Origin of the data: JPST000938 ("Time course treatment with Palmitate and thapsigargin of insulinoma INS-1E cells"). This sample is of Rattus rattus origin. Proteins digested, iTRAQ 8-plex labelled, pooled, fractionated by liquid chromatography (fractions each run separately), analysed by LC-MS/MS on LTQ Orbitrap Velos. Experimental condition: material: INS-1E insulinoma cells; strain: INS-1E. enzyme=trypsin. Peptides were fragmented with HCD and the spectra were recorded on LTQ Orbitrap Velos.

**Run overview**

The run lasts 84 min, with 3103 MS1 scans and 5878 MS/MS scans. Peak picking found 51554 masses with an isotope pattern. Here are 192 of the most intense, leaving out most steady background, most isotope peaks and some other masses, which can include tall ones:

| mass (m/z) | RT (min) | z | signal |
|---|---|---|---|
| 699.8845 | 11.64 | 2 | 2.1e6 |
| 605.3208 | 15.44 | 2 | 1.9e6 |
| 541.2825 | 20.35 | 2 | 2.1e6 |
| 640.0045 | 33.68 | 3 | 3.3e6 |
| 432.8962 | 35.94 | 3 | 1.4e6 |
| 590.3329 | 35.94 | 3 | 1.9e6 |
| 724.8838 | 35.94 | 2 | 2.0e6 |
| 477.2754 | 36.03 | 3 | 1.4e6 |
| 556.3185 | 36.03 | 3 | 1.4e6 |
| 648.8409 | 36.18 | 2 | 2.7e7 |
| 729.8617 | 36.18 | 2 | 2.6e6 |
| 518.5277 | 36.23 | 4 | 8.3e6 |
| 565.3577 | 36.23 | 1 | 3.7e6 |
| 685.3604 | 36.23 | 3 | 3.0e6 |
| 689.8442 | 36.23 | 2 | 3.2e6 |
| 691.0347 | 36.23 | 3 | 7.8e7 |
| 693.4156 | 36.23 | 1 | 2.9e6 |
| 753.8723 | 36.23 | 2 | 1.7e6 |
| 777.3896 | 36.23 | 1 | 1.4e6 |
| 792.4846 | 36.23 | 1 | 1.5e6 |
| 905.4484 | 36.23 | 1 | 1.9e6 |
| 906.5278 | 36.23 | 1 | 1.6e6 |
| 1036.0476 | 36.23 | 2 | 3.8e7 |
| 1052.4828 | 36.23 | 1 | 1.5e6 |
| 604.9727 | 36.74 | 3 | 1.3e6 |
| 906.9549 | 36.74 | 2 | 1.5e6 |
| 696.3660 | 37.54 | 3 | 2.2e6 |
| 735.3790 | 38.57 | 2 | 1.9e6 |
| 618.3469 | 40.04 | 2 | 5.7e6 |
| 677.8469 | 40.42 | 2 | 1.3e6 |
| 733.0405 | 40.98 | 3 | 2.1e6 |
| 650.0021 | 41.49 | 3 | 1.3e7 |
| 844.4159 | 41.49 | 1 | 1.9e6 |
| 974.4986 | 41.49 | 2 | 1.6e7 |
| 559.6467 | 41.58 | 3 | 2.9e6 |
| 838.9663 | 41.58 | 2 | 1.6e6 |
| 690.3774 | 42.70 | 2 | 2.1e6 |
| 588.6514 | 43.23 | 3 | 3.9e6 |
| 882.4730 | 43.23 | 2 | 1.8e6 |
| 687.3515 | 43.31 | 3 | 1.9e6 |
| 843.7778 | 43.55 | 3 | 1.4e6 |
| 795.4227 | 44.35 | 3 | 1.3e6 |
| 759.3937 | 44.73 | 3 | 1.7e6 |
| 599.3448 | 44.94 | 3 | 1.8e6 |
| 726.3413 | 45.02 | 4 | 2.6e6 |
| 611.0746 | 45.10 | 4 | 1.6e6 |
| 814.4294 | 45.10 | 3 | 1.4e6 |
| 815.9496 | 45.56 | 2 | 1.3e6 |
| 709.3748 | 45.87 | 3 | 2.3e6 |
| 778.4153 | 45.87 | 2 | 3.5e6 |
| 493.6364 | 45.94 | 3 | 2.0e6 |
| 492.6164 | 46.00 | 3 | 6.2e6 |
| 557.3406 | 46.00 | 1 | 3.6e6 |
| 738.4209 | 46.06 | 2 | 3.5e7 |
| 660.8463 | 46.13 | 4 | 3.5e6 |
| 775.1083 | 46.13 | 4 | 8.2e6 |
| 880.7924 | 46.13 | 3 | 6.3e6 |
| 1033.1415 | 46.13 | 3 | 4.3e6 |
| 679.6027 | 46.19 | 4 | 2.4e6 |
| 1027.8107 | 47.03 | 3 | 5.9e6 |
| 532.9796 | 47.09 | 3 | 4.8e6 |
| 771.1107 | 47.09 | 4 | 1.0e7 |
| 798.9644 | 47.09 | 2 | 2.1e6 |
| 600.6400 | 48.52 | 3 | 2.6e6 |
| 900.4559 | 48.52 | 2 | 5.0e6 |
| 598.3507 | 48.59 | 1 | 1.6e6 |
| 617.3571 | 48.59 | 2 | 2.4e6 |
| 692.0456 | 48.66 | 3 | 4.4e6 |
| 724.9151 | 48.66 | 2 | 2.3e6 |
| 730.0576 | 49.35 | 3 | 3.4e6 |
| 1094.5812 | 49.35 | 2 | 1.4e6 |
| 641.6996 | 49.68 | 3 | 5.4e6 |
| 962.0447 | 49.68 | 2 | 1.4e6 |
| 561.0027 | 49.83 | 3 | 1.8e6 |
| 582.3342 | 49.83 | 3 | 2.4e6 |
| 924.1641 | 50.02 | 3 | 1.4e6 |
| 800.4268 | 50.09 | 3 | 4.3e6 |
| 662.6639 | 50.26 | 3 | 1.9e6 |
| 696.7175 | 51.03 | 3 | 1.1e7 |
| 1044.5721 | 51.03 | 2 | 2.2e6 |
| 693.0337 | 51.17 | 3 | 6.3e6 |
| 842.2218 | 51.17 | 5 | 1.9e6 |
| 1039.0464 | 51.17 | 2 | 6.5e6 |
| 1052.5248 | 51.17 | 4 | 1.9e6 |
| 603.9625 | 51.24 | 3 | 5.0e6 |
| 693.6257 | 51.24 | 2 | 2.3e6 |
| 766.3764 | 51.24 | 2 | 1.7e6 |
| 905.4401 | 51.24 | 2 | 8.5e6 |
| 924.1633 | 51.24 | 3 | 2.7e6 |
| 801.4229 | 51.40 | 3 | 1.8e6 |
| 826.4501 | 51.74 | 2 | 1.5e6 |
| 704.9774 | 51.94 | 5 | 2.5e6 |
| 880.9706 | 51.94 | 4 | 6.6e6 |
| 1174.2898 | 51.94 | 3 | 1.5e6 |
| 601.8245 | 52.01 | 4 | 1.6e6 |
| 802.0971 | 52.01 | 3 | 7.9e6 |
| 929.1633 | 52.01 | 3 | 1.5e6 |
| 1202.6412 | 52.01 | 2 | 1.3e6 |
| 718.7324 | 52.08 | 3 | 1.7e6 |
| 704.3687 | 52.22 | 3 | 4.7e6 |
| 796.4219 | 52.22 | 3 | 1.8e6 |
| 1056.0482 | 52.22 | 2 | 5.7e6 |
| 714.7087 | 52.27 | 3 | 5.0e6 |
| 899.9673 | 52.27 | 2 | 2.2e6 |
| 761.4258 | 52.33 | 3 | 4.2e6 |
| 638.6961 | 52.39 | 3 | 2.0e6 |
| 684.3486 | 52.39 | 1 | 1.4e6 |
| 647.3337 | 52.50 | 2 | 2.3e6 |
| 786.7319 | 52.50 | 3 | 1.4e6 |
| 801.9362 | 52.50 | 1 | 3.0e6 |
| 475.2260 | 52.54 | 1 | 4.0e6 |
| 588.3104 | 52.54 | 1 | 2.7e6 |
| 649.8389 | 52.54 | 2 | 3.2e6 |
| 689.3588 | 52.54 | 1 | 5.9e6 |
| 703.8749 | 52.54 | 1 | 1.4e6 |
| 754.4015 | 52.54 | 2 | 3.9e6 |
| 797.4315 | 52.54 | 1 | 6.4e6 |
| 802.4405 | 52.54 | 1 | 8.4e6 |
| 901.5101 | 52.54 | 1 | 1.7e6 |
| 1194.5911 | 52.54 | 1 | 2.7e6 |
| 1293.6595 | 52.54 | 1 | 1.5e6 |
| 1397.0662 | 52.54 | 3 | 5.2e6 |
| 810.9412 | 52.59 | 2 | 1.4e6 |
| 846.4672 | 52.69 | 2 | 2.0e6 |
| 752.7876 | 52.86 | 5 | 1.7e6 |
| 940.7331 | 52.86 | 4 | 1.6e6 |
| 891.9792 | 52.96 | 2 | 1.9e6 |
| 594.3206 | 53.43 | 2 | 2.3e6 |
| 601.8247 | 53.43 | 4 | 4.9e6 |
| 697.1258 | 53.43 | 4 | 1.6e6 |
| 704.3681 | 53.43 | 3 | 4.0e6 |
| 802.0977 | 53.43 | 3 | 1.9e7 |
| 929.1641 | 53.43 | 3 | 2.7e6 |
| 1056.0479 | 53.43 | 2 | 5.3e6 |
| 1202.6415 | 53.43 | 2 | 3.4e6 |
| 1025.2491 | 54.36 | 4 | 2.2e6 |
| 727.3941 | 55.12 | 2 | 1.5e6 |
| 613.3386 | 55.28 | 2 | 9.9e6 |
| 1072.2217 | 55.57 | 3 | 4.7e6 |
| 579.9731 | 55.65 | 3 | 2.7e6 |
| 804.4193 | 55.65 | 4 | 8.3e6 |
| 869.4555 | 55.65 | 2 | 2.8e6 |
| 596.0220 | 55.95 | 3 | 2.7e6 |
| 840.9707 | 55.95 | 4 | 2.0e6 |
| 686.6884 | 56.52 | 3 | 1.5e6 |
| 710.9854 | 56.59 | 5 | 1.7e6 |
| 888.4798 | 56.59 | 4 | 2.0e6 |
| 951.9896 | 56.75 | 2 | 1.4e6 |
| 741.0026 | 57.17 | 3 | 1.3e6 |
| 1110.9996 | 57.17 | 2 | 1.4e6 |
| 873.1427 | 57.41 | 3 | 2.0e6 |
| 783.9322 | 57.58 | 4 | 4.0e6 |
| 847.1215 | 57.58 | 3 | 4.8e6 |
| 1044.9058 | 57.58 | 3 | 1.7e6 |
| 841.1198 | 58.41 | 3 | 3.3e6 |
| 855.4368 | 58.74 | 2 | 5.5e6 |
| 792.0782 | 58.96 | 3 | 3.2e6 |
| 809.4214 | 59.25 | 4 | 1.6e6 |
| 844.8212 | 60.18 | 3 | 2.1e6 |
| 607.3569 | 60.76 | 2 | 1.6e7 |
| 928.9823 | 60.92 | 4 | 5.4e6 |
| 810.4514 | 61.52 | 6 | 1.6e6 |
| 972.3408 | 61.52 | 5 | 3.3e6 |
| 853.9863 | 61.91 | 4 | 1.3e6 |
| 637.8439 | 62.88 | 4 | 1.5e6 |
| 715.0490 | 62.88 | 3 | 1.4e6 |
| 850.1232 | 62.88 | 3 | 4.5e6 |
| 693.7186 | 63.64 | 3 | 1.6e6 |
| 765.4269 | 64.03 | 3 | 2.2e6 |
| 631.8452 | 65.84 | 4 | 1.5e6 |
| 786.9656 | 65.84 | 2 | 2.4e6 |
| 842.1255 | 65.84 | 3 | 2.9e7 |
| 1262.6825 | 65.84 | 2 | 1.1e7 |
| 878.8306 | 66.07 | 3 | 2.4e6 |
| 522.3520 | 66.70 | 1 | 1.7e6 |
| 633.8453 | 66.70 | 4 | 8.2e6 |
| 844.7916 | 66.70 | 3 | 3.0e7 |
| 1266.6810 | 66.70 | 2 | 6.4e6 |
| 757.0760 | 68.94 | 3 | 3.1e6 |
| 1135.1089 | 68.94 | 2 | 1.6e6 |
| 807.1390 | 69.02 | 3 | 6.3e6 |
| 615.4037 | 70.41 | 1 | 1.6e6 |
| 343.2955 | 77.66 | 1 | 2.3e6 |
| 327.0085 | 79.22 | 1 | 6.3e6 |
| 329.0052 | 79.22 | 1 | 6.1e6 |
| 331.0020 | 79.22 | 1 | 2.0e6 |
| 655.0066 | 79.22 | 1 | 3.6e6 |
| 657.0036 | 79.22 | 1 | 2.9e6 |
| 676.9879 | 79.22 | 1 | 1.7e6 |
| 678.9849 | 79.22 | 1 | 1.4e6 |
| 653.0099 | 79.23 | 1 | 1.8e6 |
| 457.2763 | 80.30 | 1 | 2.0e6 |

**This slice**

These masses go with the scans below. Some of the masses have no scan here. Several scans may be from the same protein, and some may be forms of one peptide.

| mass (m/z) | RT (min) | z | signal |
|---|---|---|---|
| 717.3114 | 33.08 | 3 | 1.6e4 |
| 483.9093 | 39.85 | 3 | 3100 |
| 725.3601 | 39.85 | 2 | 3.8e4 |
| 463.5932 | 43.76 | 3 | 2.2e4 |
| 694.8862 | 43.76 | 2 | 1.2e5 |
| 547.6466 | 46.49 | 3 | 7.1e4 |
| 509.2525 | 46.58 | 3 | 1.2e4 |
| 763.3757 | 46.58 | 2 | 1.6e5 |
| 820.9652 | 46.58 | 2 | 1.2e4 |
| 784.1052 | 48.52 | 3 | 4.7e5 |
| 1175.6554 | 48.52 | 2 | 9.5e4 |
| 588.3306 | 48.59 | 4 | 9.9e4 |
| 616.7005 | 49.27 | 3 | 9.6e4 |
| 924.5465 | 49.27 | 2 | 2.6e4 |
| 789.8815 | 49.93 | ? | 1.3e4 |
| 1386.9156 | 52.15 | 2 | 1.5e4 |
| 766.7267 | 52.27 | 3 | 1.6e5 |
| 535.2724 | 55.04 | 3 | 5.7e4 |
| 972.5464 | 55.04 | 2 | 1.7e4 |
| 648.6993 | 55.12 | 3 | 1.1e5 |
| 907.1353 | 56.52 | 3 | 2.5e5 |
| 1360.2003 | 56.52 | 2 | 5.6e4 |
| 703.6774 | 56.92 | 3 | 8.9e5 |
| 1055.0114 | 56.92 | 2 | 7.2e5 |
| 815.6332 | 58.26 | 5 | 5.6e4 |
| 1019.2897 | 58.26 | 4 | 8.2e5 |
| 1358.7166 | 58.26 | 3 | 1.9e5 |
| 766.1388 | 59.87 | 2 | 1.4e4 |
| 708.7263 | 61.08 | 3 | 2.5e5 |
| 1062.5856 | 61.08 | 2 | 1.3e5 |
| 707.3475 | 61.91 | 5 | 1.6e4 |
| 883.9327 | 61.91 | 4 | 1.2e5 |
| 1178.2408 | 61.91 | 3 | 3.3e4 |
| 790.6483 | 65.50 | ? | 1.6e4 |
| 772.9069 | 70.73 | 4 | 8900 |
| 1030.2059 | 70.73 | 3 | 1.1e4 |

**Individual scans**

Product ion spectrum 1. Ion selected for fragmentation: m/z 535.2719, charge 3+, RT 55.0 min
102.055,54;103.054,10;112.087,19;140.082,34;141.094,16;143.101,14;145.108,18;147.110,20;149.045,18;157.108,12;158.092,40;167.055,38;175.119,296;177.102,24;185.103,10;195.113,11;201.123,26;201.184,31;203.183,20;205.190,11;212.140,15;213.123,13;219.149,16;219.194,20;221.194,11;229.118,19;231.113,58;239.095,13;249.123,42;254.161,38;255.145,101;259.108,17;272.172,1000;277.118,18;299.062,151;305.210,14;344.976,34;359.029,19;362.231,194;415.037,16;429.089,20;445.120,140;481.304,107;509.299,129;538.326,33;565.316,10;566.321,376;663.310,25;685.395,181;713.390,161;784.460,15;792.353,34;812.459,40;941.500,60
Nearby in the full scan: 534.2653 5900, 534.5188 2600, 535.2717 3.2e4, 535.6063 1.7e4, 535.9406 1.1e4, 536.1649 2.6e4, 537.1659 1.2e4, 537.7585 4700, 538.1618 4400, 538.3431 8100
Top hit: (itraq8)-GFGFVEFEDPR (confidence 0.99)
Ion assignments:
m/z 102.055: immonium E
m/z 112.087: immonium R-NH3
m/z 157.108: y1-H2O
m/z 158.092: y1-NH3
m/z 175.119: y1
m/z 201.123: int. VE-CO
m/z 229.118: int. VE
m/z 249.123: int. EF-CO
m/z 254.161: y2-H2O
m/z 255.145: y2-NH3
m/z 259.108: int. EF-H2O
m/z 272.172: y2
m/z 277.118: int. EF
m/z 305.210: whole tag
m/z 362.231: b1
m/z 481.304: a2
m/z 509.299: b2
m/z 538.326: a3
m/z 566.321: b3
m/z 663.310: y5
m/z 685.395: a4
m/z 713.390: b4
m/z 784.460: a5
m/z 792.353: y6
m/z 812.459: b5
m/z 941.500: b6

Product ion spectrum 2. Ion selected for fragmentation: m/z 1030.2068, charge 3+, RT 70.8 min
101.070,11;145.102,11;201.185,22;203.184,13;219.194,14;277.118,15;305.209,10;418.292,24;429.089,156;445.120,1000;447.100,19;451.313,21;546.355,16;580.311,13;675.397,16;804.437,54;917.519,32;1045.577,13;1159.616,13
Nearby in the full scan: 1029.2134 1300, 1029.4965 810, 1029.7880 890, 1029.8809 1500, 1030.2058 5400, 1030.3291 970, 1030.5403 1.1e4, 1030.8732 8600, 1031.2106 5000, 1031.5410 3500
Top hit: (itraq8)-LQEEIQNITAAFEEQTSC(cam)LQK(itraq8) (confidence 0.90)
Ion assignments:
m/z 101.070: immonium Q
m/z 305.209: whole tag
m/z 418.292: b1
m/z 451.313: y1
m/z 546.355: b2
m/z 675.397: b3
m/z 804.437: b4
m/z 917.519: b5
m/z 1045.577: b6
m/z 1159.616: b7

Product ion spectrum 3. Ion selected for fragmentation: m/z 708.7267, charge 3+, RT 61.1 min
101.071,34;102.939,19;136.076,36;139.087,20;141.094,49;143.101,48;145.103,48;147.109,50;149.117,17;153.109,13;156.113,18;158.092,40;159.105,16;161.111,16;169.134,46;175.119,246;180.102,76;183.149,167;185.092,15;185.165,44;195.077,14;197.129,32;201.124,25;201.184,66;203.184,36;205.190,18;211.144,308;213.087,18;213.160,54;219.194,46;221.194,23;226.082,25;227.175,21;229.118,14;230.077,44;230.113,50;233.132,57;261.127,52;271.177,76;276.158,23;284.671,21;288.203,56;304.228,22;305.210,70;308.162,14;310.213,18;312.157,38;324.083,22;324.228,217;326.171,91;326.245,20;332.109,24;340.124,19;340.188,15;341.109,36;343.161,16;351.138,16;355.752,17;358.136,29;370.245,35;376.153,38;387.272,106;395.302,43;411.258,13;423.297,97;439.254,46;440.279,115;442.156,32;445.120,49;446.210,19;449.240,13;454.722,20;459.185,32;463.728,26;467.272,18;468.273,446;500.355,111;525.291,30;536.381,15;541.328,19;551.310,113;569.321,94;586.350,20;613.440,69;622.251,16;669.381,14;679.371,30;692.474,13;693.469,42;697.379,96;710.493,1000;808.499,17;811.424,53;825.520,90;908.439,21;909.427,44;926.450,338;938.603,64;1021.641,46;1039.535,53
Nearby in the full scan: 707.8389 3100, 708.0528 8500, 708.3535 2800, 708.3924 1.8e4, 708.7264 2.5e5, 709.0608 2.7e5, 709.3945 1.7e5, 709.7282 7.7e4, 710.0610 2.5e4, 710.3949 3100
Top hit: (itraq8)-YTQNDLM(ox)IDPLIVLR (confidence 0.99)
Ion assignments:
m/z 101.071: immonium Q
m/z 136.076: immonium Y
m/z 158.092: y1-NH3
m/z 175.119: y1
m/z 183.149: int. PL-CO
m/z 185.092: int. DP-CO
m/z 185.165: int. IV-CO
m/z 201.124: int. DL-CO
m/z 211.144: int. PL
m/z 213.087: int. DP
m/z 213.160: int. IV
m/z 227.175: int. LI
m/z 229.118: int. DL
m/z 230.077: int. ND
m/z 230.113: int. TQ
m/z 233.132: int. LM(ox)-CO
m/z 261.127: int. LM(ox)
m/z 271.177: y2-NH3
m/z 288.203: y2
m/z 305.210: whole tag
m/z 324.228: int. PLI
m/z 326.171: int. IDP
m/z 326.245: int. LIV
m/z 343.161: int. NDL
m/z 355.752: y6^2
m/z 358.136: int. QND
m/z 370.245: y3-NH3
m/z 376.153: int. DLM(ox)
m/z 387.272: y3
m/z 423.297: int. PLIV
m/z 439.254: int. IDPL
m/z 440.279: a1
m/z 459.185: int. TQND
m/z 468.273: b1
m/z 500.355: y4
m/z 536.381: int. PLIVL
m/z 541.328: a2
m/z 551.310: b2-H2O
m/z 569.321: b2
m/z 613.440: y5
m/z 669.381: a3
m/z 679.371: b3-H2O
m/z 693.469: y6-NH3
m/z 697.379: b3
m/z 710.493: y6
m/z 808.499: y7-NH3
m/z 811.424: b4
m/z 825.520: y7
m/z 908.439: b5-H2O
m/z 909.427: b5-NH3
m/z 926.450: b5
m/z 938.603: y8
m/z 1021.641: y9-CH4SO
m/z 1039.535: b6

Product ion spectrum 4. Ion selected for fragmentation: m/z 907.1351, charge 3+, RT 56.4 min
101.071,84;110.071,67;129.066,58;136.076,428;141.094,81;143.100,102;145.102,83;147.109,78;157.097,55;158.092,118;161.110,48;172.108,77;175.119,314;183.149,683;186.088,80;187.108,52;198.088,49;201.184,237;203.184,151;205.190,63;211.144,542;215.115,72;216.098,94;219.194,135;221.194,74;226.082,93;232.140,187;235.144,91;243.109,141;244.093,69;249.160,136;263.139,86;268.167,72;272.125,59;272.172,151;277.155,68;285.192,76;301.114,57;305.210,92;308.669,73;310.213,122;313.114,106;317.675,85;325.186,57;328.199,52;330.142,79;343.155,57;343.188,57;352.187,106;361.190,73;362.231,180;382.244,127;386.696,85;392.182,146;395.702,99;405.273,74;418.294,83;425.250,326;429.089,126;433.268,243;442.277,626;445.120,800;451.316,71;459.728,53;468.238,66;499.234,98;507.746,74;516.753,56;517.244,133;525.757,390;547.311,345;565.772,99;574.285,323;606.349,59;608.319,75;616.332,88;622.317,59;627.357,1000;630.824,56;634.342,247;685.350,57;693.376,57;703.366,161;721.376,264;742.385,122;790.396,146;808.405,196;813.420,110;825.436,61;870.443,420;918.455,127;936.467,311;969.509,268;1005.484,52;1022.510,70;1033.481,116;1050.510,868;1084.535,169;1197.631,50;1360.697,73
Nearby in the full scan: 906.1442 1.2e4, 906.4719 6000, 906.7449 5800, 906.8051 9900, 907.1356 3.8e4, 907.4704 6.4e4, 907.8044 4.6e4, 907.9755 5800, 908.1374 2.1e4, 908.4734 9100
Top hit: (itraq8)-GANSSSQNPLVYLDVGADGQPLGR (confidence 0.99)
Ion assignments:
m/z 101.071: immonium Q
m/z 129.066: int. GA
m/z 136.076: immonium Y
m/z 157.097: int. VG
m/z 158.092: y1-NH3
m/z 175.119: y1
m/z 183.149: int. PL-CO
m/z 186.088: int. AN
m/z 198.088: int. SQ-H2O
m/z 211.144: int. PL
m/z 215.115: y2-NH3
m/z 216.098: int. SQ
m/z 232.140: y2
m/z 235.144: int. VY-CO
m/z 243.109: int. QN
m/z 244.093: int. GAD
m/z 263.139: int. VY
m/z 268.167: int. PLG
m/z 272.125: int. DVG
m/z 277.155: y5-NH3^2
m/z 301.114: int. DGQ
m/z 305.210: whole tag
m/z 310.213: int. PLV
m/z 325.186: int. NPL
m/z 328.199: y3-NH3
m/z 330.142: int. SQN
m/z 343.155: int. DVGA
m/z 362.231: b1
m/z 392.182: int. YLD
m/z 405.273: a2
m/z 425.250: y4-NH3
m/z 433.268: b2
m/z 442.277: y4
m/z 547.311: b3
m/z 606.349: a4
m/z 616.332: b4-H2O
m/z 627.357: y6
m/z 634.342: b4
m/z 693.376: a5
m/z 703.366: b5-H2O
m/z 721.376: b5
m/z 742.385: y7
m/z 790.396: b6-H2O
m/z 808.405: b6
m/z 813.420: y8
m/z 870.443: y9
m/z 918.455: b7-H2O
m/z 936.467: b7
m/z 969.509: y10
m/z 1022.510: a8
m/z 1033.481: b8-NH3
m/z 1050.510: b8
m/z 1084.535: y11
m/z 1197.631: y12
m/z 1360.697: y13

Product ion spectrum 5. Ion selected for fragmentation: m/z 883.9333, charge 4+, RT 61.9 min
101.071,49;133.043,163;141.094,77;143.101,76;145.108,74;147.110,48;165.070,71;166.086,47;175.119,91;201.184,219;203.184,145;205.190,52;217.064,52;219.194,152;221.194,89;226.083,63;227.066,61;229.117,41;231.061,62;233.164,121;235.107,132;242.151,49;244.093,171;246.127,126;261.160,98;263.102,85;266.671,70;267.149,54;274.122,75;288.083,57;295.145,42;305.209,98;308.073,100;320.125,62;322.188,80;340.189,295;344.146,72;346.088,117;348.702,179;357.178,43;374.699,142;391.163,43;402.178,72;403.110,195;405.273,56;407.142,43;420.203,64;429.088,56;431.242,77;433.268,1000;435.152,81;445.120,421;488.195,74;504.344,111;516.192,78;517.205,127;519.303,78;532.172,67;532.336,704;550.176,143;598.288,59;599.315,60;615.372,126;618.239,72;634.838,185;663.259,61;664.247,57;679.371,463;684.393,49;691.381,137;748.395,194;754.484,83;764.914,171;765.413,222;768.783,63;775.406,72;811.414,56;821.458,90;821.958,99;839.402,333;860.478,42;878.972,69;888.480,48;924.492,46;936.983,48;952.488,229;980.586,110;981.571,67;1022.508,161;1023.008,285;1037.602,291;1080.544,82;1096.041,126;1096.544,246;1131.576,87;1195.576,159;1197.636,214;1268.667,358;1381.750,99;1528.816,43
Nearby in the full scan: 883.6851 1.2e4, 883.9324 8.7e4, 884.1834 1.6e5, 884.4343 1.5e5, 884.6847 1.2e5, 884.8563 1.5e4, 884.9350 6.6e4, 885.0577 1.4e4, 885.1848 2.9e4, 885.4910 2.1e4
Top hit: (itraq8)-QVM(ox)C(cam)LQDFFGDDDIFIAC(cam)GPEK(itraq8)FR (confidence 0.99)
Ion assignments:
m/z 101.071: immonium Q
m/z 133.043: immonium C(cam)
m/z 175.119: y1
m/z 229.117: int. DI
m/z 231.061: int. DD
m/z 233.164: int. IF-CO
m/z 235.107: int. DF-CO
m/z 242.151: int. LQ
m/z 244.093: int. QD
m/z 246.127: int. C(cam)L-CO
m/z 261.160: int. IF
m/z 263.102: int. DF
m/z 267.149: int. FF-CO
m/z 274.122: int. C(cam)L
m/z 288.083: int. GDD
m/z 295.145: int. FF
m/z 305.209: whole tag
m/z 308.073: int. M(ox)C(cam)
m/z 320.125: int. FGD
m/z 322.188: y2
m/z 344.146: int. DDI
m/z 346.088: int. DDD
m/z 357.178: int. LQD
m/z 391.163: int. QDF
m/z 402.178: int. C(cam)LQ
m/z 403.110: int. GDDD
m/z 405.273: a1
m/z 407.142: int. VM(ox)C(cam)
m/z 433.268: b1
m/z 435.152: int. FGDD
m/z 504.344: a2
m/z 517.205: int. C(cam)LQD
m/z 519.303: y6^2
m/z 532.336: b2
m/z 599.315: y7^2
m/z 615.372: b3-CH4SO
m/z 634.838: y8^2
m/z 679.371: b3
m/z 691.381: y9^2
m/z 754.484: y3
m/z 764.914: y10^2
m/z 765.413: y10^2 13C
m/z 775.406: b4-CH4SO
m/z 811.414: a4
m/z 821.458: y11^2
m/z 821.958: y11^2 13C
m/z 839.402: b4
m/z 878.972: y12^2
m/z 888.480: b5-CH4SO
m/z 924.492: a5
m/z 952.488: b5
m/z 980.586: y5
m/z 1022.508: y15^2
m/z 1023.008: y15^2 13C
m/z 1037.602: y6
m/z 1080.544: b6
m/z 1096.041: y16^2
m/z 1096.544: y16^2 13C
m/z 1131.576: b7-CH4SO
m/z 1195.576: b7
m/z 1197.636: y7
m/z 1268.667: y8
m/z 1381.750: y9
m/z 1528.816: y10

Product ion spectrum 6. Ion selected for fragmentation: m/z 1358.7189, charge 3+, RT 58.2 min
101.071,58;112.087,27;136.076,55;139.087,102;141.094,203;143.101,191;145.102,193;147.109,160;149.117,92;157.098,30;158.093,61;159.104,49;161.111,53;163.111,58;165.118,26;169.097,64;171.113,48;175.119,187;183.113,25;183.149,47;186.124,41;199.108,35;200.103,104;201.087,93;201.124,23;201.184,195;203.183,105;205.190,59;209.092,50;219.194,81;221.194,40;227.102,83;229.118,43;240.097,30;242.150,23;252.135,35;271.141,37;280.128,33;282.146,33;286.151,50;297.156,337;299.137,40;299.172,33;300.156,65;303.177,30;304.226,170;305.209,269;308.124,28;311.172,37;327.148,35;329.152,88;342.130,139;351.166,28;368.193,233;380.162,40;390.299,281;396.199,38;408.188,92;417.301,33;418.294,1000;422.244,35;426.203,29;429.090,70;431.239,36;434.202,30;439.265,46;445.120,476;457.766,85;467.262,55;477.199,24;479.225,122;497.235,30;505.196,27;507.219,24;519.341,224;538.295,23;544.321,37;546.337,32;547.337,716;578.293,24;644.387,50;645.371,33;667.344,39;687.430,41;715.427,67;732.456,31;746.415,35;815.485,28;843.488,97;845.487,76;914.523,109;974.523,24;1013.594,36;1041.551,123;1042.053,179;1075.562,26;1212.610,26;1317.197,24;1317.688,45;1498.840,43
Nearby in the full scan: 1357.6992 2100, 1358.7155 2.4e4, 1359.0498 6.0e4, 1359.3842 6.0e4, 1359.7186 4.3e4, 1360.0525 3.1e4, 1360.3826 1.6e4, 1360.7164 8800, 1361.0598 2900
Top hit: (itraq8)-IEPAQAVAEVEPLPEDYYTRPVNLTEVTTLQQR (confidence 0.99)
Ion assignments:
m/z 101.071: immonium Q
m/z 112.087: immonium R-NH3
m/z 136.076: immonium Y
m/z 158.093: y1-NH3
m/z 175.119: y1
m/z 242.150: int. AVA
m/z 271.141: int. AQA
m/z 282.146: int. VAE-H2O
m/z 286.151: y2-NH3
m/z 297.156: int. PAQ
m/z 299.172: int. QAV
m/z 300.156: int. VAE
m/z 303.177: y2
m/z 305.209: whole tag
m/z 311.172: int. PVN
m/z 342.130: int. PED
m/z 368.193: int. PAQA
m/z 390.299: a1
m/z 418.294: b1
m/z 426.203: int. EPAQ
m/z 431.239: y3
m/z 467.262: int. PAQAV
m/z 505.196: int. PEDY
m/z 519.341: a2
m/z 538.295: y9^2
m/z 544.321: y4
m/z 547.337: b2
m/z 644.387: b3
m/z 645.371: y5
m/z 687.430: a4
m/z 715.427: b4
m/z 746.415: y6
m/z 815.485: a5
m/z 843.488: b5
m/z 845.487: y7
m/z 914.523: b6
m/z 974.523: y8
m/z 1013.594: b7
m/z 1041.551: y17^2
m/z 1042.053: y17^2 13C
m/z 1075.562: y9
m/z 1317.197: y22^2
m/z 1317.688: y22^2 13C
m/z 1498.840: y13

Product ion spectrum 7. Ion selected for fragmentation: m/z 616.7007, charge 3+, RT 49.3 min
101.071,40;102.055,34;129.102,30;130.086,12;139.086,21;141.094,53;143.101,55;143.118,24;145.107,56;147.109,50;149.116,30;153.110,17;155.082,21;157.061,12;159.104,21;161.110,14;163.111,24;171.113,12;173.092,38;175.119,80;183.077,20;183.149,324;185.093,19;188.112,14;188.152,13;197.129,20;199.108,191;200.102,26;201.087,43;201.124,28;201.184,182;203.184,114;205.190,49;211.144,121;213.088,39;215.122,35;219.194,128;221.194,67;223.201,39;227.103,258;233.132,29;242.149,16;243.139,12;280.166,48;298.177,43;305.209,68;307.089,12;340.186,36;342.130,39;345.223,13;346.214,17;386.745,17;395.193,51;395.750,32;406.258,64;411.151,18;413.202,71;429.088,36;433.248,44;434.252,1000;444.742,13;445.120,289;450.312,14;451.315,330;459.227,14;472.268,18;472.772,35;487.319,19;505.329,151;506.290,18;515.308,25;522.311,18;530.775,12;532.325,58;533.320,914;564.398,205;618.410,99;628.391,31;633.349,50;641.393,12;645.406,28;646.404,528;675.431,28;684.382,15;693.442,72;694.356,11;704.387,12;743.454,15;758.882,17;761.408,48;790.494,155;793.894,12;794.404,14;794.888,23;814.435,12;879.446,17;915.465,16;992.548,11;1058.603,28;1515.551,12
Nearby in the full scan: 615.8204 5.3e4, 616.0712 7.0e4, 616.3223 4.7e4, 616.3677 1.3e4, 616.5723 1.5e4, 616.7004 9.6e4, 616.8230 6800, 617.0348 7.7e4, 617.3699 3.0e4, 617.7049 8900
Top hit: (itraq8)-EVIPISDPELK(itraq8) (confidence 0.99)
Ion assignments:
m/z 102.055: immonium E
m/z 183.149: int. IP-CO
m/z 185.093: int. DP-CO
m/z 199.108: int. PE-CO
m/z 201.124: int. IS
m/z 211.144: int. IP
m/z 213.088: int. DP
m/z 227.103: int. PE
m/z 280.166: int. PIS-H2O
m/z 298.177: int. PIS
m/z 305.209: whole tag
m/z 340.186: int. PEL
m/z 342.130: int. DPE
m/z 386.745: y4-H2O^2
m/z 395.750: y4^2
m/z 406.258: a1
m/z 413.202: int. PISD
m/z 434.252: b1
m/z 451.315: y1
m/z 505.329: a2
m/z 515.308: b2-H2O
m/z 533.320: b2
m/z 564.398: y2
m/z 618.410: a3
m/z 628.391: b3-H2O
m/z 646.404: b3
m/z 675.431: y3-H2O
m/z 693.442: y3
m/z 743.454: b4
m/z 790.494: y4
m/z 992.548: y6
m/z 1058.603: b7
Probably co-isolated: (itraq8)-EAQAGLAEAQEDLEAERVAR (4+, m/z 615.82): y1 175.119, y3 345.223, b3 633.349, b4 704.387, b5 761.408

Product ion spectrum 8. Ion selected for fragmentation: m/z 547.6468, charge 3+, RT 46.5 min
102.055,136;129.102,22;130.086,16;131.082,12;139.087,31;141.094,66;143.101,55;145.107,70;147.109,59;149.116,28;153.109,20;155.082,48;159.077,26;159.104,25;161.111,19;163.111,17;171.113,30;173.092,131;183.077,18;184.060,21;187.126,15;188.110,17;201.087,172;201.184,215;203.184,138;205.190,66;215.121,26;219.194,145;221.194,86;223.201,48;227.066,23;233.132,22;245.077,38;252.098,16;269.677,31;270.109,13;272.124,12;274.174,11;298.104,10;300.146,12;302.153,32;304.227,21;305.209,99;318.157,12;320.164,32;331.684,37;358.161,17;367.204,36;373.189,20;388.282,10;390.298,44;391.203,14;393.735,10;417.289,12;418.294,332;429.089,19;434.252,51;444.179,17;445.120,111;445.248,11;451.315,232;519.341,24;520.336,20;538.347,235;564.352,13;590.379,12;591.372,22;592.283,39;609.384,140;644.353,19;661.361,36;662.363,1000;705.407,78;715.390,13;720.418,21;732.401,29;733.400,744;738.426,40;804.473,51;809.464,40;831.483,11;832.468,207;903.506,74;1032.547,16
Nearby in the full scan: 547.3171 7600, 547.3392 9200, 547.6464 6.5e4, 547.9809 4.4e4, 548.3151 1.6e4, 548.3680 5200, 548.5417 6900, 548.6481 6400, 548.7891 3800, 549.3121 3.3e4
Top hit: (itraq8)-LEDAVAEASK(itraq8) (confidence 0.99)
Ion assignments:
m/z 102.055: immonium E
m/z 131.082: int. AS-CO
m/z 159.077: int. AS
m/z 171.113: int. AV
m/z 173.092: int. AE-CO
m/z 183.077: int. AE-H2O
m/z 201.087: int. AE
m/z 227.066: int. ED-H2O
m/z 245.077: int. ED
m/z 269.677: y2^2
m/z 272.124: int. AEA
m/z 305.209: whole tag
m/z 390.298: a1
m/z 418.294: b1
m/z 451.315: y1
m/z 519.341: a2
m/z 520.336: y2-H2O
m/z 538.347: y2
m/z 591.372: y3-H2O
m/z 609.384: y3
m/z 644.353: b3-H2O
m/z 662.363: b3
m/z 705.407: a4
m/z 715.390: b4-H2O
m/z 720.418: y4-H2O
m/z 733.400: b4
m/z 738.426: y4
m/z 804.473: a5
m/z 809.464: y5
m/z 832.468: b5
m/z 903.506: b6
m/z 1032.547: b7

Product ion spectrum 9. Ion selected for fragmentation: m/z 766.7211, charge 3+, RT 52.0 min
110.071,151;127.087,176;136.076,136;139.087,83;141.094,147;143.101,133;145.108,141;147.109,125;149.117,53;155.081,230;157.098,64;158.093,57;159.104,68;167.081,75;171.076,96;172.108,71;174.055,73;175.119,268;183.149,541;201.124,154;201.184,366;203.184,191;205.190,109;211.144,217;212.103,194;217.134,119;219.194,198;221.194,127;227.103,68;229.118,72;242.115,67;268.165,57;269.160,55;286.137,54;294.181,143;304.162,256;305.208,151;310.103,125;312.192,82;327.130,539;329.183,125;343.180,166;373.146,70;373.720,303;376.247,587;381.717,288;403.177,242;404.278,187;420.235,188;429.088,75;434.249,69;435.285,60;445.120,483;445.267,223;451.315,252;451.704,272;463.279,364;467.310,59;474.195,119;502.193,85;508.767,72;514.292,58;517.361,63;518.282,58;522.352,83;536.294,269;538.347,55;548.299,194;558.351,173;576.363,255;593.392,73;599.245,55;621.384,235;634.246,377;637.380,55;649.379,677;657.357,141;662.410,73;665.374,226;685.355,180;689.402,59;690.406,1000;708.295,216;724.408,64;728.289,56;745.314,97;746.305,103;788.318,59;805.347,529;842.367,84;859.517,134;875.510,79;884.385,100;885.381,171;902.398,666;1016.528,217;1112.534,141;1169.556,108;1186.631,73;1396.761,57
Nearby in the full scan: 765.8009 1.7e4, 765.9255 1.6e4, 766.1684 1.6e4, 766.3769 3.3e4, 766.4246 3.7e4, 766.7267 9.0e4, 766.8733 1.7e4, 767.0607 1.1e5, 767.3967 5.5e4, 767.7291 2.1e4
Top hit: (itraq8)-ASLNPNDLGPLPPGW(diox)EER (confidence 0.85)
Ion assignments:
m/z 158.093: y1-NH3
m/z 175.119: y1
m/z 268.165: int. LGP
m/z 286.137: int. DLG
m/z 304.162: y2
m/z 305.208: whole tag
m/z 327.130: int. PND
m/z 373.146: int. PGW(diox)
m/z 376.247: b1
m/z 403.177: y6^2
m/z 435.285: a2
m/z 445.267: b2-H2O
m/z 451.704: y7^2
m/z 463.279: b2
m/z 502.193: int. PGW(diox)E
m/z 558.351: b3-H2O
m/z 576.363: b3
m/z 599.245: int. PPGW(diox)E
m/z 634.246: y4-NH3
m/z 662.410: a4
m/z 690.406: b4
m/z 708.295: y5
m/z 728.289: int. PPGW(diox)EE
m/z 788.318: y6-NH3
m/z 805.347: y6
m/z 884.385: y7-H2O
m/z 885.381: y7-NH3
m/z 902.398: y7
m/z 1016.528: b7
m/z 1112.534: y9
m/z 1169.556: y10
m/z 1186.631: b9
m/z 1396.761: b11

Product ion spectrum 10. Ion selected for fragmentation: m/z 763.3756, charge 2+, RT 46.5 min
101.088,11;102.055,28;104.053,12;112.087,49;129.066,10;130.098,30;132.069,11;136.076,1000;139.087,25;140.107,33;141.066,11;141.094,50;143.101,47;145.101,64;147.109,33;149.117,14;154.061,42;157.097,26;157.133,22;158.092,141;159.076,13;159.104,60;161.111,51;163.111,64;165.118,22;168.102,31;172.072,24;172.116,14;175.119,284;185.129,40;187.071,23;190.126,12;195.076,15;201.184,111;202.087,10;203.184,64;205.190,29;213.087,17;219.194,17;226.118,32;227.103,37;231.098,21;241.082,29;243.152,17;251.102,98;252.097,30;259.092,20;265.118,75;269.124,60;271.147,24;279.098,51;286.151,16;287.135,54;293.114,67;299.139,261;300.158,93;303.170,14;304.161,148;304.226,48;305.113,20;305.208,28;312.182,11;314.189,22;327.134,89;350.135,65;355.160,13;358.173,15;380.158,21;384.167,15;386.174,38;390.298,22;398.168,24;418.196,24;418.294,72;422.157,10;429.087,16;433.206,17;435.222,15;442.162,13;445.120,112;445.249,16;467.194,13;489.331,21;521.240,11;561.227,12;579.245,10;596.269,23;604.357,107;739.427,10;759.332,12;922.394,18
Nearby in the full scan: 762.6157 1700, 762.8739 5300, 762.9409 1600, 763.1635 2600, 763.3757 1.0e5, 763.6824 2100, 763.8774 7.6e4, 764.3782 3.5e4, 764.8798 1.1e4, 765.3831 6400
Top hit: (itraq8)-IADYYYEER (confidence 0.99)
Ion assignments:
m/z 102.055: immonium E
m/z 112.087: immonium R-NH3
m/z 136.076: immonium Y
m/z 158.092: y1-NH3
m/z 159.076: int. AD-CO
m/z 175.119: y1
m/z 187.071: int. AD
m/z 231.098: int. EE-CO
m/z 241.082: int. EE-H2O
m/z 251.102: int. DY-CO
m/z 259.092: int. EE
m/z 265.118: int. YE-CO
m/z 279.098: int. DY
m/z 286.151: y2-H2O
m/z 287.135: y2-NH3
m/z 293.114: int. YE
m/z 299.139: int. YY-CO
m/z 304.161: y2
m/z 305.208: whole tag
m/z 327.134: int. YY
m/z 350.135: int. ADY
m/z 390.298: a1
m/z 418.294: b1
m/z 422.157: int. YEE
m/z 433.206: y3
m/z 442.162: int. DYY
m/z 489.331: b2
m/z 579.245: y4-NH3
m/z 596.269: y4
m/z 604.357: b3
m/z 759.332: y5
m/z 922.394: y6

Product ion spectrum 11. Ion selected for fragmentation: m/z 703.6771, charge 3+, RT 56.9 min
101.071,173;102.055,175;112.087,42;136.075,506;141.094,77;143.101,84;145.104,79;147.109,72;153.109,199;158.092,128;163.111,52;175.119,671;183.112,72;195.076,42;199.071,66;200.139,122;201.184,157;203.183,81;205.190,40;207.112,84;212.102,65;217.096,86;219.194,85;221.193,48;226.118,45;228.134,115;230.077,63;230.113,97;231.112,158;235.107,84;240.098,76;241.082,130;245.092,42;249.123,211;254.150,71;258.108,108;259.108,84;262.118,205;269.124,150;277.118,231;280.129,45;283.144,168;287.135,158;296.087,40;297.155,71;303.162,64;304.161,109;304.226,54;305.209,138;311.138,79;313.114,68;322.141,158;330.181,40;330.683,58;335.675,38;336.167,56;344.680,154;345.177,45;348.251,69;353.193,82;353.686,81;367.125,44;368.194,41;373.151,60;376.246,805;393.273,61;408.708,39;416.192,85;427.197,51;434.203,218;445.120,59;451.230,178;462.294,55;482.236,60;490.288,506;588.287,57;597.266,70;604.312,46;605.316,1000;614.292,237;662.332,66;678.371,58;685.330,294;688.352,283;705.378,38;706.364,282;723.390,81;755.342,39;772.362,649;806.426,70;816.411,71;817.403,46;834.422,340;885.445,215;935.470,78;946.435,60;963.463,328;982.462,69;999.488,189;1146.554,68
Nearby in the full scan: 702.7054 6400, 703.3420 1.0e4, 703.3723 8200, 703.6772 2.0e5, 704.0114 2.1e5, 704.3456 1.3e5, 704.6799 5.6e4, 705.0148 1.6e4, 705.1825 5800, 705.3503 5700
Top hit: (itraq8)-ANDTQEFNLSAYFER (confidence 0.99)
Ion assignments:
m/z 101.071: immonium Q
m/z 102.055: immonium E
m/z 112.087: immonium R-NH3
m/z 136.075: immonium Y
m/z 158.092: y1-NH3
m/z 175.119: y1
m/z 200.139: int. NL-CO
m/z 207.112: int. AY-CO
m/z 212.102: int. TQ-H2O
m/z 226.118: y3^2
m/z 228.134: int. NL
m/z 230.077: int. ND
m/z 230.113: int. TQ
m/z 235.107: int. AY
m/z 240.098: int. QE-H2O
m/z 249.123: int. EF-CO
m/z 258.108: int. QE
m/z 259.108: int. EF-H2O
m/z 262.118: int. FN
m/z 277.118: int. EF
m/z 283.144: int. YF-CO
m/z 287.135: y2-NH3
m/z 304.161: y2
m/z 305.209: whole tag
m/z 311.138: int. YF
m/z 322.141: int. SAY
m/z 348.251: a1
m/z 376.246: b1
m/z 434.203: y3-NH3
m/z 451.230: y3
m/z 462.294: a2
m/z 490.288: b2
m/z 588.287: b3-NH3
m/z 597.266: y4-NH3
m/z 605.316: b3
m/z 614.292: y4
m/z 678.371: a4
m/z 685.330: y5
m/z 688.352: b4-H2O
m/z 706.364: b4
m/z 755.342: y6-NH3
m/z 772.362: y6
m/z 806.426: a5
m/z 816.411: b5-H2O
m/z 817.403: b5-NH3
m/z 834.422: b5
m/z 885.445: y7
m/z 935.470: a6
m/z 946.435: b6-NH3
m/z 963.463: b6
m/z 982.462: y8-NH3
m/z 999.488: y8
m/z 1146.554: y9

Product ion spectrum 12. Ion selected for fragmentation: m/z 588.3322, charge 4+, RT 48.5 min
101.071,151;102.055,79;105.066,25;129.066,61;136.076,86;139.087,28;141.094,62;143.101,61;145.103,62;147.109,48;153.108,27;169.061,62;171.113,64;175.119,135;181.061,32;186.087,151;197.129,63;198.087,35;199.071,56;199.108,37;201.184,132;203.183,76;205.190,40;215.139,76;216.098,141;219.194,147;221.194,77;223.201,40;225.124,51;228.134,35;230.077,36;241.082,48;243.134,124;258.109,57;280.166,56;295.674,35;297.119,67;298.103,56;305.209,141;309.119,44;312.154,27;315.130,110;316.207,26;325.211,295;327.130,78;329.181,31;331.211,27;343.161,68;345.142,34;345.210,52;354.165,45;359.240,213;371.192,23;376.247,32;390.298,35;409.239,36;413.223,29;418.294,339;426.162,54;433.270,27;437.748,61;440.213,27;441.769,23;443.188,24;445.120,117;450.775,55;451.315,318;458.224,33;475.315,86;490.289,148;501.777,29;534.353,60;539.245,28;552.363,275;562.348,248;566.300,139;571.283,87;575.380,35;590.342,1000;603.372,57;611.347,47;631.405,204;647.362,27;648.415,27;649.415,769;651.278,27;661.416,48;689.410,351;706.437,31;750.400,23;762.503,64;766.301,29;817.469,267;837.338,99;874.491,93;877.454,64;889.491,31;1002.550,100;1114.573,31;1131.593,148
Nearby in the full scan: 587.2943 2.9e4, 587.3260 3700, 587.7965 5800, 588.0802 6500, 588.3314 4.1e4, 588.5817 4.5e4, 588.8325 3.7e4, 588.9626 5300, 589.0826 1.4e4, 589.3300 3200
Top hit: (itraq8)-IGDVQGQELESQLPTK(itraq8) (confidence 0.99)
Ion assignments:
m/z 101.071: immonium Q
m/z 102.055: immonium E
m/z 171.113: int. PT-CO
m/z 186.087: int. QG
m/z 198.087: int. SQ-H2O
m/z 199.108: int. PT
m/z 215.139: int. EL-CO
m/z 216.098: int. SQ
m/z 225.124: int. EL-H2O
m/z 228.134: int. VQ
m/z 243.134: int. EL
m/z 258.109: int. QE
m/z 297.119: int. GQE-H2O
m/z 305.209: whole tag
m/z 315.130: int. GQE
m/z 316.207: y3-H2O^2
m/z 325.211: y3^2
m/z 327.130: int. ESQ-H2O
m/z 329.181: int. SQL
m/z 343.161: int. DVQ
m/z 345.142: int. ESQ
m/z 371.192: int. QEL
m/z 390.298: a1
m/z 418.294: b1
m/z 443.188: int. QGQE
m/z 451.315: y1
m/z 458.224: int. LESQ
m/z 475.315: b2
m/z 534.353: y2-H2O
m/z 552.363: y2
m/z 562.348: a3
m/z 590.342: b3
m/z 631.405: y3-H2O
m/z 649.415: y3
m/z 661.416: a4
m/z 689.410: b4
m/z 762.503: y4
m/z 817.469: b5
m/z 874.491: b6
m/z 1002.550: b7
m/z 1114.573: b8-NH3
m/z 1131.593: b8

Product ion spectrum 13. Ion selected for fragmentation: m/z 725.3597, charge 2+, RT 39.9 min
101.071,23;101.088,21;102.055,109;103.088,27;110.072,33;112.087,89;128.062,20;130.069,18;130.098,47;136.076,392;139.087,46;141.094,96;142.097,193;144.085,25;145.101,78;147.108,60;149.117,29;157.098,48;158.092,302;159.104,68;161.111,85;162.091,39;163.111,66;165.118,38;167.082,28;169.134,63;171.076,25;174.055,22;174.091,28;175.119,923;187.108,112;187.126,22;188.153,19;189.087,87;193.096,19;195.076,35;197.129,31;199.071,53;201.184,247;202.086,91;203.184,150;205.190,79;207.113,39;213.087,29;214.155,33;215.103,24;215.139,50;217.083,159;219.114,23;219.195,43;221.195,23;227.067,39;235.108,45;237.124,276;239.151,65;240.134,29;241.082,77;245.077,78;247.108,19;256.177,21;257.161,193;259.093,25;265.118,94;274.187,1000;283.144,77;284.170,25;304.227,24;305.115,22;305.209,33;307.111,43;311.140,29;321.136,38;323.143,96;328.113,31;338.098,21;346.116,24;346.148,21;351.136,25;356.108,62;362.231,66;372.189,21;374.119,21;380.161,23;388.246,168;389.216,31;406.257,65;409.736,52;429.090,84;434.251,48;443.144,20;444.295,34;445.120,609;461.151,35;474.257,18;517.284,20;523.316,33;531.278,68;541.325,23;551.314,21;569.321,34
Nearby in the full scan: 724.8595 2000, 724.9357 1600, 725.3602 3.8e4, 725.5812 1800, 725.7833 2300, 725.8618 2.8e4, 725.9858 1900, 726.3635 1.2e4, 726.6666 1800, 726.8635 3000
Top hit: (itraq8)-TYFSEEDVR (confidence 0.99)
Ion assignments:
m/z 102.055: immonium E
m/z 112.087: immonium R-NH3
m/z 136.076: immonium Y
m/z 158.092: y1-NH3
m/z 175.119: y1
m/z 256.177: y2-H2O
m/z 257.161: y2-NH3
m/z 274.187: y2
m/z 305.209: whole tag
m/z 356.108: int. EED-H2O
m/z 372.189: y3-NH3
m/z 374.119: int. EED
m/z 389.216: y3
m/z 406.257: b1
m/z 461.151: int. SEED
m/z 541.325: a2
m/z 551.314: b2-H2O
m/z 569.321: b2

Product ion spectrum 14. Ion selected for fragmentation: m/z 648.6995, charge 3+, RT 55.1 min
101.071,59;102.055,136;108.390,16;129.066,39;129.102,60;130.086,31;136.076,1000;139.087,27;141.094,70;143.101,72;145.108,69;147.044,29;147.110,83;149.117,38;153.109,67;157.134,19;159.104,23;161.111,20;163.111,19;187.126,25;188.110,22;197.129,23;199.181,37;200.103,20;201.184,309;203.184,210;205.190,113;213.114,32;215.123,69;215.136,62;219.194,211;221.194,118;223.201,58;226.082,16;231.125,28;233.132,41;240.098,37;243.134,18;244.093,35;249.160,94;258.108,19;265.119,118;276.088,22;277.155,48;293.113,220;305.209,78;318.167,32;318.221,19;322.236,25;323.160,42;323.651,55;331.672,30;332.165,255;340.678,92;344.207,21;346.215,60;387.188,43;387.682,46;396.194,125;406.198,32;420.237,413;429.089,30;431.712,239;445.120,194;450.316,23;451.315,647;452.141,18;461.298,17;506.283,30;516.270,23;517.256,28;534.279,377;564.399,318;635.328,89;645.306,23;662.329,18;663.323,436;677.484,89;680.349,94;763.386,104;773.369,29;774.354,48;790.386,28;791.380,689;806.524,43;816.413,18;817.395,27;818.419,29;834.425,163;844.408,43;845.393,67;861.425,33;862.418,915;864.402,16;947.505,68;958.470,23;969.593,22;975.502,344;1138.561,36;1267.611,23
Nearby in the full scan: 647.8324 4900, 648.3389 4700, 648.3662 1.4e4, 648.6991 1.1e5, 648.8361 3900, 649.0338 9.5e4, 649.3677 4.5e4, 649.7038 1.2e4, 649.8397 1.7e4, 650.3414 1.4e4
Top hit: (itraq8)-DNEQALYELLK(itraq8) (confidence 0.99)
Ion assignments:
m/z 101.071: immonium Q
m/z 102.055: immonium E
m/z 136.076: immonium Y
m/z 200.103: int. QA
m/z 215.136: int. EL-CO
m/z 226.082: int. NE-H2O
m/z 240.098: int. EQ-H2O
m/z 243.134: int. EL
m/z 244.093: int. NE
m/z 249.160: int. LY-CO
m/z 258.108: int. EQ
m/z 265.119: int. YE-CO
m/z 277.155: int. LY
m/z 293.113: int. YE
m/z 305.209: whole tag
m/z 406.198: int. LYE
m/z 420.237: b1
m/z 451.315: y1
m/z 506.283: a2
m/z 516.270: b2-H2O
m/z 517.256: b2-NH3
m/z 534.279: b2
m/z 564.399: y2
m/z 635.328: a3
m/z 645.306: b3-H2O
m/z 663.323: b3
m/z 677.484: y3
m/z 763.386: a4
m/z 773.369: b4-H2O
m/z 774.354: b4-NH3
m/z 791.380: b4
m/z 806.524: y4
m/z 834.425: a5
m/z 844.408: b5-H2O
m/z 845.393: b5-NH3
m/z 862.418: b5
m/z 947.505: a6
m/z 958.470: b6-NH3
m/z 969.593: y5
m/z 975.502: b6
m/z 1138.561: b7
m/z 1267.611: b8

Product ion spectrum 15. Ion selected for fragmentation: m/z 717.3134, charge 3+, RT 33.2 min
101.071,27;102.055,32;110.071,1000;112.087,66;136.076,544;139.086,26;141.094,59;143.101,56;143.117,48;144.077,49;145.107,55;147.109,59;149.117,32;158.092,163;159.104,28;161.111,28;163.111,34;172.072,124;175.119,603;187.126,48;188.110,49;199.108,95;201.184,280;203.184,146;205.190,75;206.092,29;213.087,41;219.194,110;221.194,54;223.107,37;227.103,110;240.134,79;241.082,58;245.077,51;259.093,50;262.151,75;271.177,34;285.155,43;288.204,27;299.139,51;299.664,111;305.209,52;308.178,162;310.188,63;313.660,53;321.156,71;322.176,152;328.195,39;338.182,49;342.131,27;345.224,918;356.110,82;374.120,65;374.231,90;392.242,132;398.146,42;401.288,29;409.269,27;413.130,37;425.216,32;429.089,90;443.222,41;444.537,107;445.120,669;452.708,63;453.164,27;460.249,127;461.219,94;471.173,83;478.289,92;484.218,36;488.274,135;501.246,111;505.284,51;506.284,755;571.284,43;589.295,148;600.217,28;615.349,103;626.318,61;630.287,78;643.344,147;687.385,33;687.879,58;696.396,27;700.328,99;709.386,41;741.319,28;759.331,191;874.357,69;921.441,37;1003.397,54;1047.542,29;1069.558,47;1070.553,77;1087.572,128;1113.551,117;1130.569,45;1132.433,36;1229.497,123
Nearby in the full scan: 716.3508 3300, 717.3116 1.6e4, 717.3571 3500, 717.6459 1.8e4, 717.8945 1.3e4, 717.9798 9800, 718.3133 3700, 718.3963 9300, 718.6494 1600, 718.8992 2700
Top hit: (itraq8)-SNHYDPEEDEEYYR (confidence 0.99)
Ion assignments:
m/z 102.055: immonium E
m/z 110.071: immonium H
m/z 112.087: immonium R-NH3
m/z 136.076: immonium Y
m/z 158.092: y1-NH3
m/z 175.119: y1
m/z 199.108: int. PE-CO
m/z 213.087: int. DP
m/z 227.103: int. PE
m/z 241.082: int. EE-H2O
m/z 245.077: int. ED
m/z 259.093: int. EE
m/z 305.209: whole tag
m/z 313.660: b3-NH3^2
m/z 321.156: y2-NH3
m/z 322.176: b3^2
m/z 338.182: y2
m/z 342.131: int. DPE
m/z 356.110: int. EED-H2O
m/z 374.120: int. EED
m/z 392.242: b1
m/z 452.708: b5-NH3^2
m/z 461.219: b5^2
m/z 471.173: int. DPEE
m/z 478.289: a2
m/z 484.218: y3-NH3
m/z 488.274: b2-H2O
m/z 501.246: y3
m/z 506.284: b2
m/z 600.217: int. PEEDE
m/z 615.349: a3
m/z 626.318: b3-NH3
m/z 630.287: y4
m/z 643.344: b3
m/z 741.319: y5-H2O
m/z 759.331: y5
m/z 874.357: y6
m/z 921.441: b5
m/z 1003.397: y7
m/z 1132.433: y8
m/z 1229.497: y9

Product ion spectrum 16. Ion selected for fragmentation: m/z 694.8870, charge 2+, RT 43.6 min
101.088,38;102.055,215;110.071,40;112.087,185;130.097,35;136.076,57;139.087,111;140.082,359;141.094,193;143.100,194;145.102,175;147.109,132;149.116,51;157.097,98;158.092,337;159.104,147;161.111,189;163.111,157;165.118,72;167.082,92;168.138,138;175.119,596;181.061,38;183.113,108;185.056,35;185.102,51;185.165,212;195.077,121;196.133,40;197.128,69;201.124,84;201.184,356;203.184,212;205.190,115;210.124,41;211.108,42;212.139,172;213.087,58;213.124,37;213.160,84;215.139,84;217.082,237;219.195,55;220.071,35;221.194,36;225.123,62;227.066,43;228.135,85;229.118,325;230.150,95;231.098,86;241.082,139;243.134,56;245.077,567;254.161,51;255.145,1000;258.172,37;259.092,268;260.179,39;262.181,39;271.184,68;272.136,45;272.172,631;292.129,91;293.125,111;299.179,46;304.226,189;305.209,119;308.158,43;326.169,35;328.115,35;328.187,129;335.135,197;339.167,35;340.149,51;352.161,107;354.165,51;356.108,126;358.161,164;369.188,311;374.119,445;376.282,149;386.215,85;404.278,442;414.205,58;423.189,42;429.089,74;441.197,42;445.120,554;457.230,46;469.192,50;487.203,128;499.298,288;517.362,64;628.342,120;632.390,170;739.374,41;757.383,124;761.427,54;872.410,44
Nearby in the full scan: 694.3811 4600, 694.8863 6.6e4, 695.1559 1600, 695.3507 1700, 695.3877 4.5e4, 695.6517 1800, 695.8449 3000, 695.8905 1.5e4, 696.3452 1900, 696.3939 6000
Top hit: (itraq8)-VIDEELNPR (confidence 0.99)
Ion assignments:
m/z 102.055: immonium E
m/z 112.087: immonium R-NH3
m/z 158.092: y1-NH3
m/z 175.119: y1
m/z 254.161: y2-H2O
m/z 255.145: y2-NH3
m/z 272.172: y2
m/z 305.209: whole tag
m/z 340.149: int. IDE-H2O
m/z 356.108: int. DEE-H2O
m/z 358.161: int. IDE
m/z 369.188: y3-NH3
m/z 374.119: int. DEE
m/z 376.282: a1
m/z 386.215: y3
m/z 404.278: b1
m/z 487.203: int. IDEE
m/z 499.298: y4
m/z 517.362: b2
m/z 628.342: y5
m/z 632.390: b3
m/z 739.374: y6-H2O
m/z 757.383: y6
m/z 761.427: b4
m/z 872.410: y7

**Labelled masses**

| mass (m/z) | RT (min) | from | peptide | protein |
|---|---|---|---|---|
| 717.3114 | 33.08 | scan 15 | (itraq8)-SNHYDPEEDEEYYR | Tjp1 |
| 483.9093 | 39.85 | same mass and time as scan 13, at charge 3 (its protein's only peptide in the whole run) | (itraq8)-TYFSEEDVR | Nlrx1 (rests on one peptide) |
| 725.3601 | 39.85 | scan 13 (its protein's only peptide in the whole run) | (itraq8)-TYFSEEDVR | Nlrx1 (rests on one peptide) |
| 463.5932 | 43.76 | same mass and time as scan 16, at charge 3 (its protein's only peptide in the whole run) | (itraq8)-VIDEELNPR | Esyt1 (rests on one peptide) |
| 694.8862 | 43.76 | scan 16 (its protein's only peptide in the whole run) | (itraq8)-VIDEELNPR | Esyt1 (rests on one peptide) |
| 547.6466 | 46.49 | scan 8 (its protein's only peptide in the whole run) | (itraq8)-LEDAVAEASK(itraq8) | Cdc42bpb (rests on one peptide) |
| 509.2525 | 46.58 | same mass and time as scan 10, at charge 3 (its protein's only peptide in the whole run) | (itraq8)-IADYYYEER | Nup188 (rests on one peptide) |
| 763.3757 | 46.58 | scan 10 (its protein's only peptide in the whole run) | (itraq8)-IADYYYEER | Nup188 (rests on one peptide) |
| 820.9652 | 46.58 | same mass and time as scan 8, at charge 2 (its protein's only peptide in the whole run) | (itraq8)-LEDAVAEASK(itraq8) | Cdc42bpb (rests on one peptide) |
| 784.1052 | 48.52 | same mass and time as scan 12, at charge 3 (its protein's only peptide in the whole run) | (itraq8)-IGDVQGQELESQLPTK(itraq8) | Vcpip1 (rests on one peptide) |
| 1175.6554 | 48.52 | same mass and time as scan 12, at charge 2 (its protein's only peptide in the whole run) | (itraq8)-IGDVQGQELESQLPTK(itraq8) | Vcpip1 (rests on one peptide) |
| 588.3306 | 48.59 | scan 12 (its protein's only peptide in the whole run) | (itraq8)-IGDVQGQELESQLPTK(itraq8) | Vcpip1 (rests on one peptide) |
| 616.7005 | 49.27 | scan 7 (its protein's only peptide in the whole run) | (itraq8)-EVIPISDPELK(itraq8) | Ppp4r3a (rests on one peptide) |
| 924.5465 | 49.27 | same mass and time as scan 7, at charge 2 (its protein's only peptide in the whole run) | (itraq8)-EVIPISDPELK(itraq8) | Ppp4r3a (rests on one peptide) |
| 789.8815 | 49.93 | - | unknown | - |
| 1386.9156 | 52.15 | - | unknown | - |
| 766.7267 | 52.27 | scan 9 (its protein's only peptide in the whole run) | (itraq8)-ASLNPNDLGPLPPGW(diox)EER | Nedd4l (rests on one peptide) |
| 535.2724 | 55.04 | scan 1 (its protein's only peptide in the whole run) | (itraq8)-GFGFVEFEDPR | Srsf5 (rests on one peptide) |
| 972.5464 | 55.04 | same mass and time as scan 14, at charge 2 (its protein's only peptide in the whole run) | (itraq8)-DNEQALYELLK(itraq8) | Mier3 (rests on one peptide) |
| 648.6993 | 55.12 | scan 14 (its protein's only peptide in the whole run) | (itraq8)-DNEQALYELLK(itraq8) | Mier3 (rests on one peptide) |
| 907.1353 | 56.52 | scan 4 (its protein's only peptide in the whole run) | (itraq8)-GANSSSQNPLVYLDVGADGQPLGR | Ppif (rests on one peptide) |
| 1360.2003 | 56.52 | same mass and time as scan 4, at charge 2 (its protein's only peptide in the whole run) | (itraq8)-GANSSSQNPLVYLDVGADGQPLGR | Ppif (rests on one peptide) |
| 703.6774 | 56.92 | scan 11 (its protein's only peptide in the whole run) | (itraq8)-ANDTQEFNLSAYFER | Dusp3 (rests on one peptide) |
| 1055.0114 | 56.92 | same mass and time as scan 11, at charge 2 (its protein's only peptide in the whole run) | (itraq8)-ANDTQEFNLSAYFER | Dusp3 (rests on one peptide) |
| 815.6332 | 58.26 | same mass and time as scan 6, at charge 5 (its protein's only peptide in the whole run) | (itraq8)-IEPAQAVAEVEPLPEDYYTRPVNLTEVTTLQQR | Dctn4 (rests on one peptide) |
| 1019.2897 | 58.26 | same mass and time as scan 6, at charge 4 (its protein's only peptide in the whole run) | (itraq8)-IEPAQAVAEVEPLPEDYYTRPVNLTEVTTLQQR | Dctn4 (rests on one peptide) |
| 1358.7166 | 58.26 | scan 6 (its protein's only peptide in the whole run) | (itraq8)-IEPAQAVAEVEPLPEDYYTRPVNLTEVTTLQQR | Dctn4 (rests on one peptide) |
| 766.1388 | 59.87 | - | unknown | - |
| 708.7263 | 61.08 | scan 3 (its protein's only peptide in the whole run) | (itraq8)-YTQNDLM(ox)IDPLIVLR | Ints2 (rests on one peptide) |
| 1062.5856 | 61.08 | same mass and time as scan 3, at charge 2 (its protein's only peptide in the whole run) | (itraq8)-YTQNDLM(ox)IDPLIVLR | Ints2 (rests on one peptide) |
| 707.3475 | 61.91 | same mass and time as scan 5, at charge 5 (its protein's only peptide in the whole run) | (itraq8)-QVM(ox)C(cam)LQDFFGDDDIFIAC(cam)GPEK(itraq8)FR | Dclk1 (rests on one peptide) |
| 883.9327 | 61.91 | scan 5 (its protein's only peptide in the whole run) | (itraq8)-QVM(ox)C(cam)LQDFFGDDDIFIAC(cam)GPEK(itraq8)FR | Dclk1 (rests on one peptide) |
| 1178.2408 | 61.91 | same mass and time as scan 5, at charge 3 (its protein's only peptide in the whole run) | (itraq8)-QVM(ox)C(cam)LQDFFGDDDIFIAC(cam)GPEK(itraq8)FR | Dclk1 (rests on one peptide) |
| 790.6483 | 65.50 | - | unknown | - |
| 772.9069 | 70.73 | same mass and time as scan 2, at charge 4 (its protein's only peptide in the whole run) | (itraq8)-LQEEIQNITAAFEEQTSC(cam)LQK(itraq8) | Gcc2 (rests on one peptide) |
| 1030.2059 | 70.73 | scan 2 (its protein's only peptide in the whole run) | (itraq8)-LQEEIQNITAAFEEQTSC(cam)LQK(itraq8) | Gcc2 (rests on one peptide) |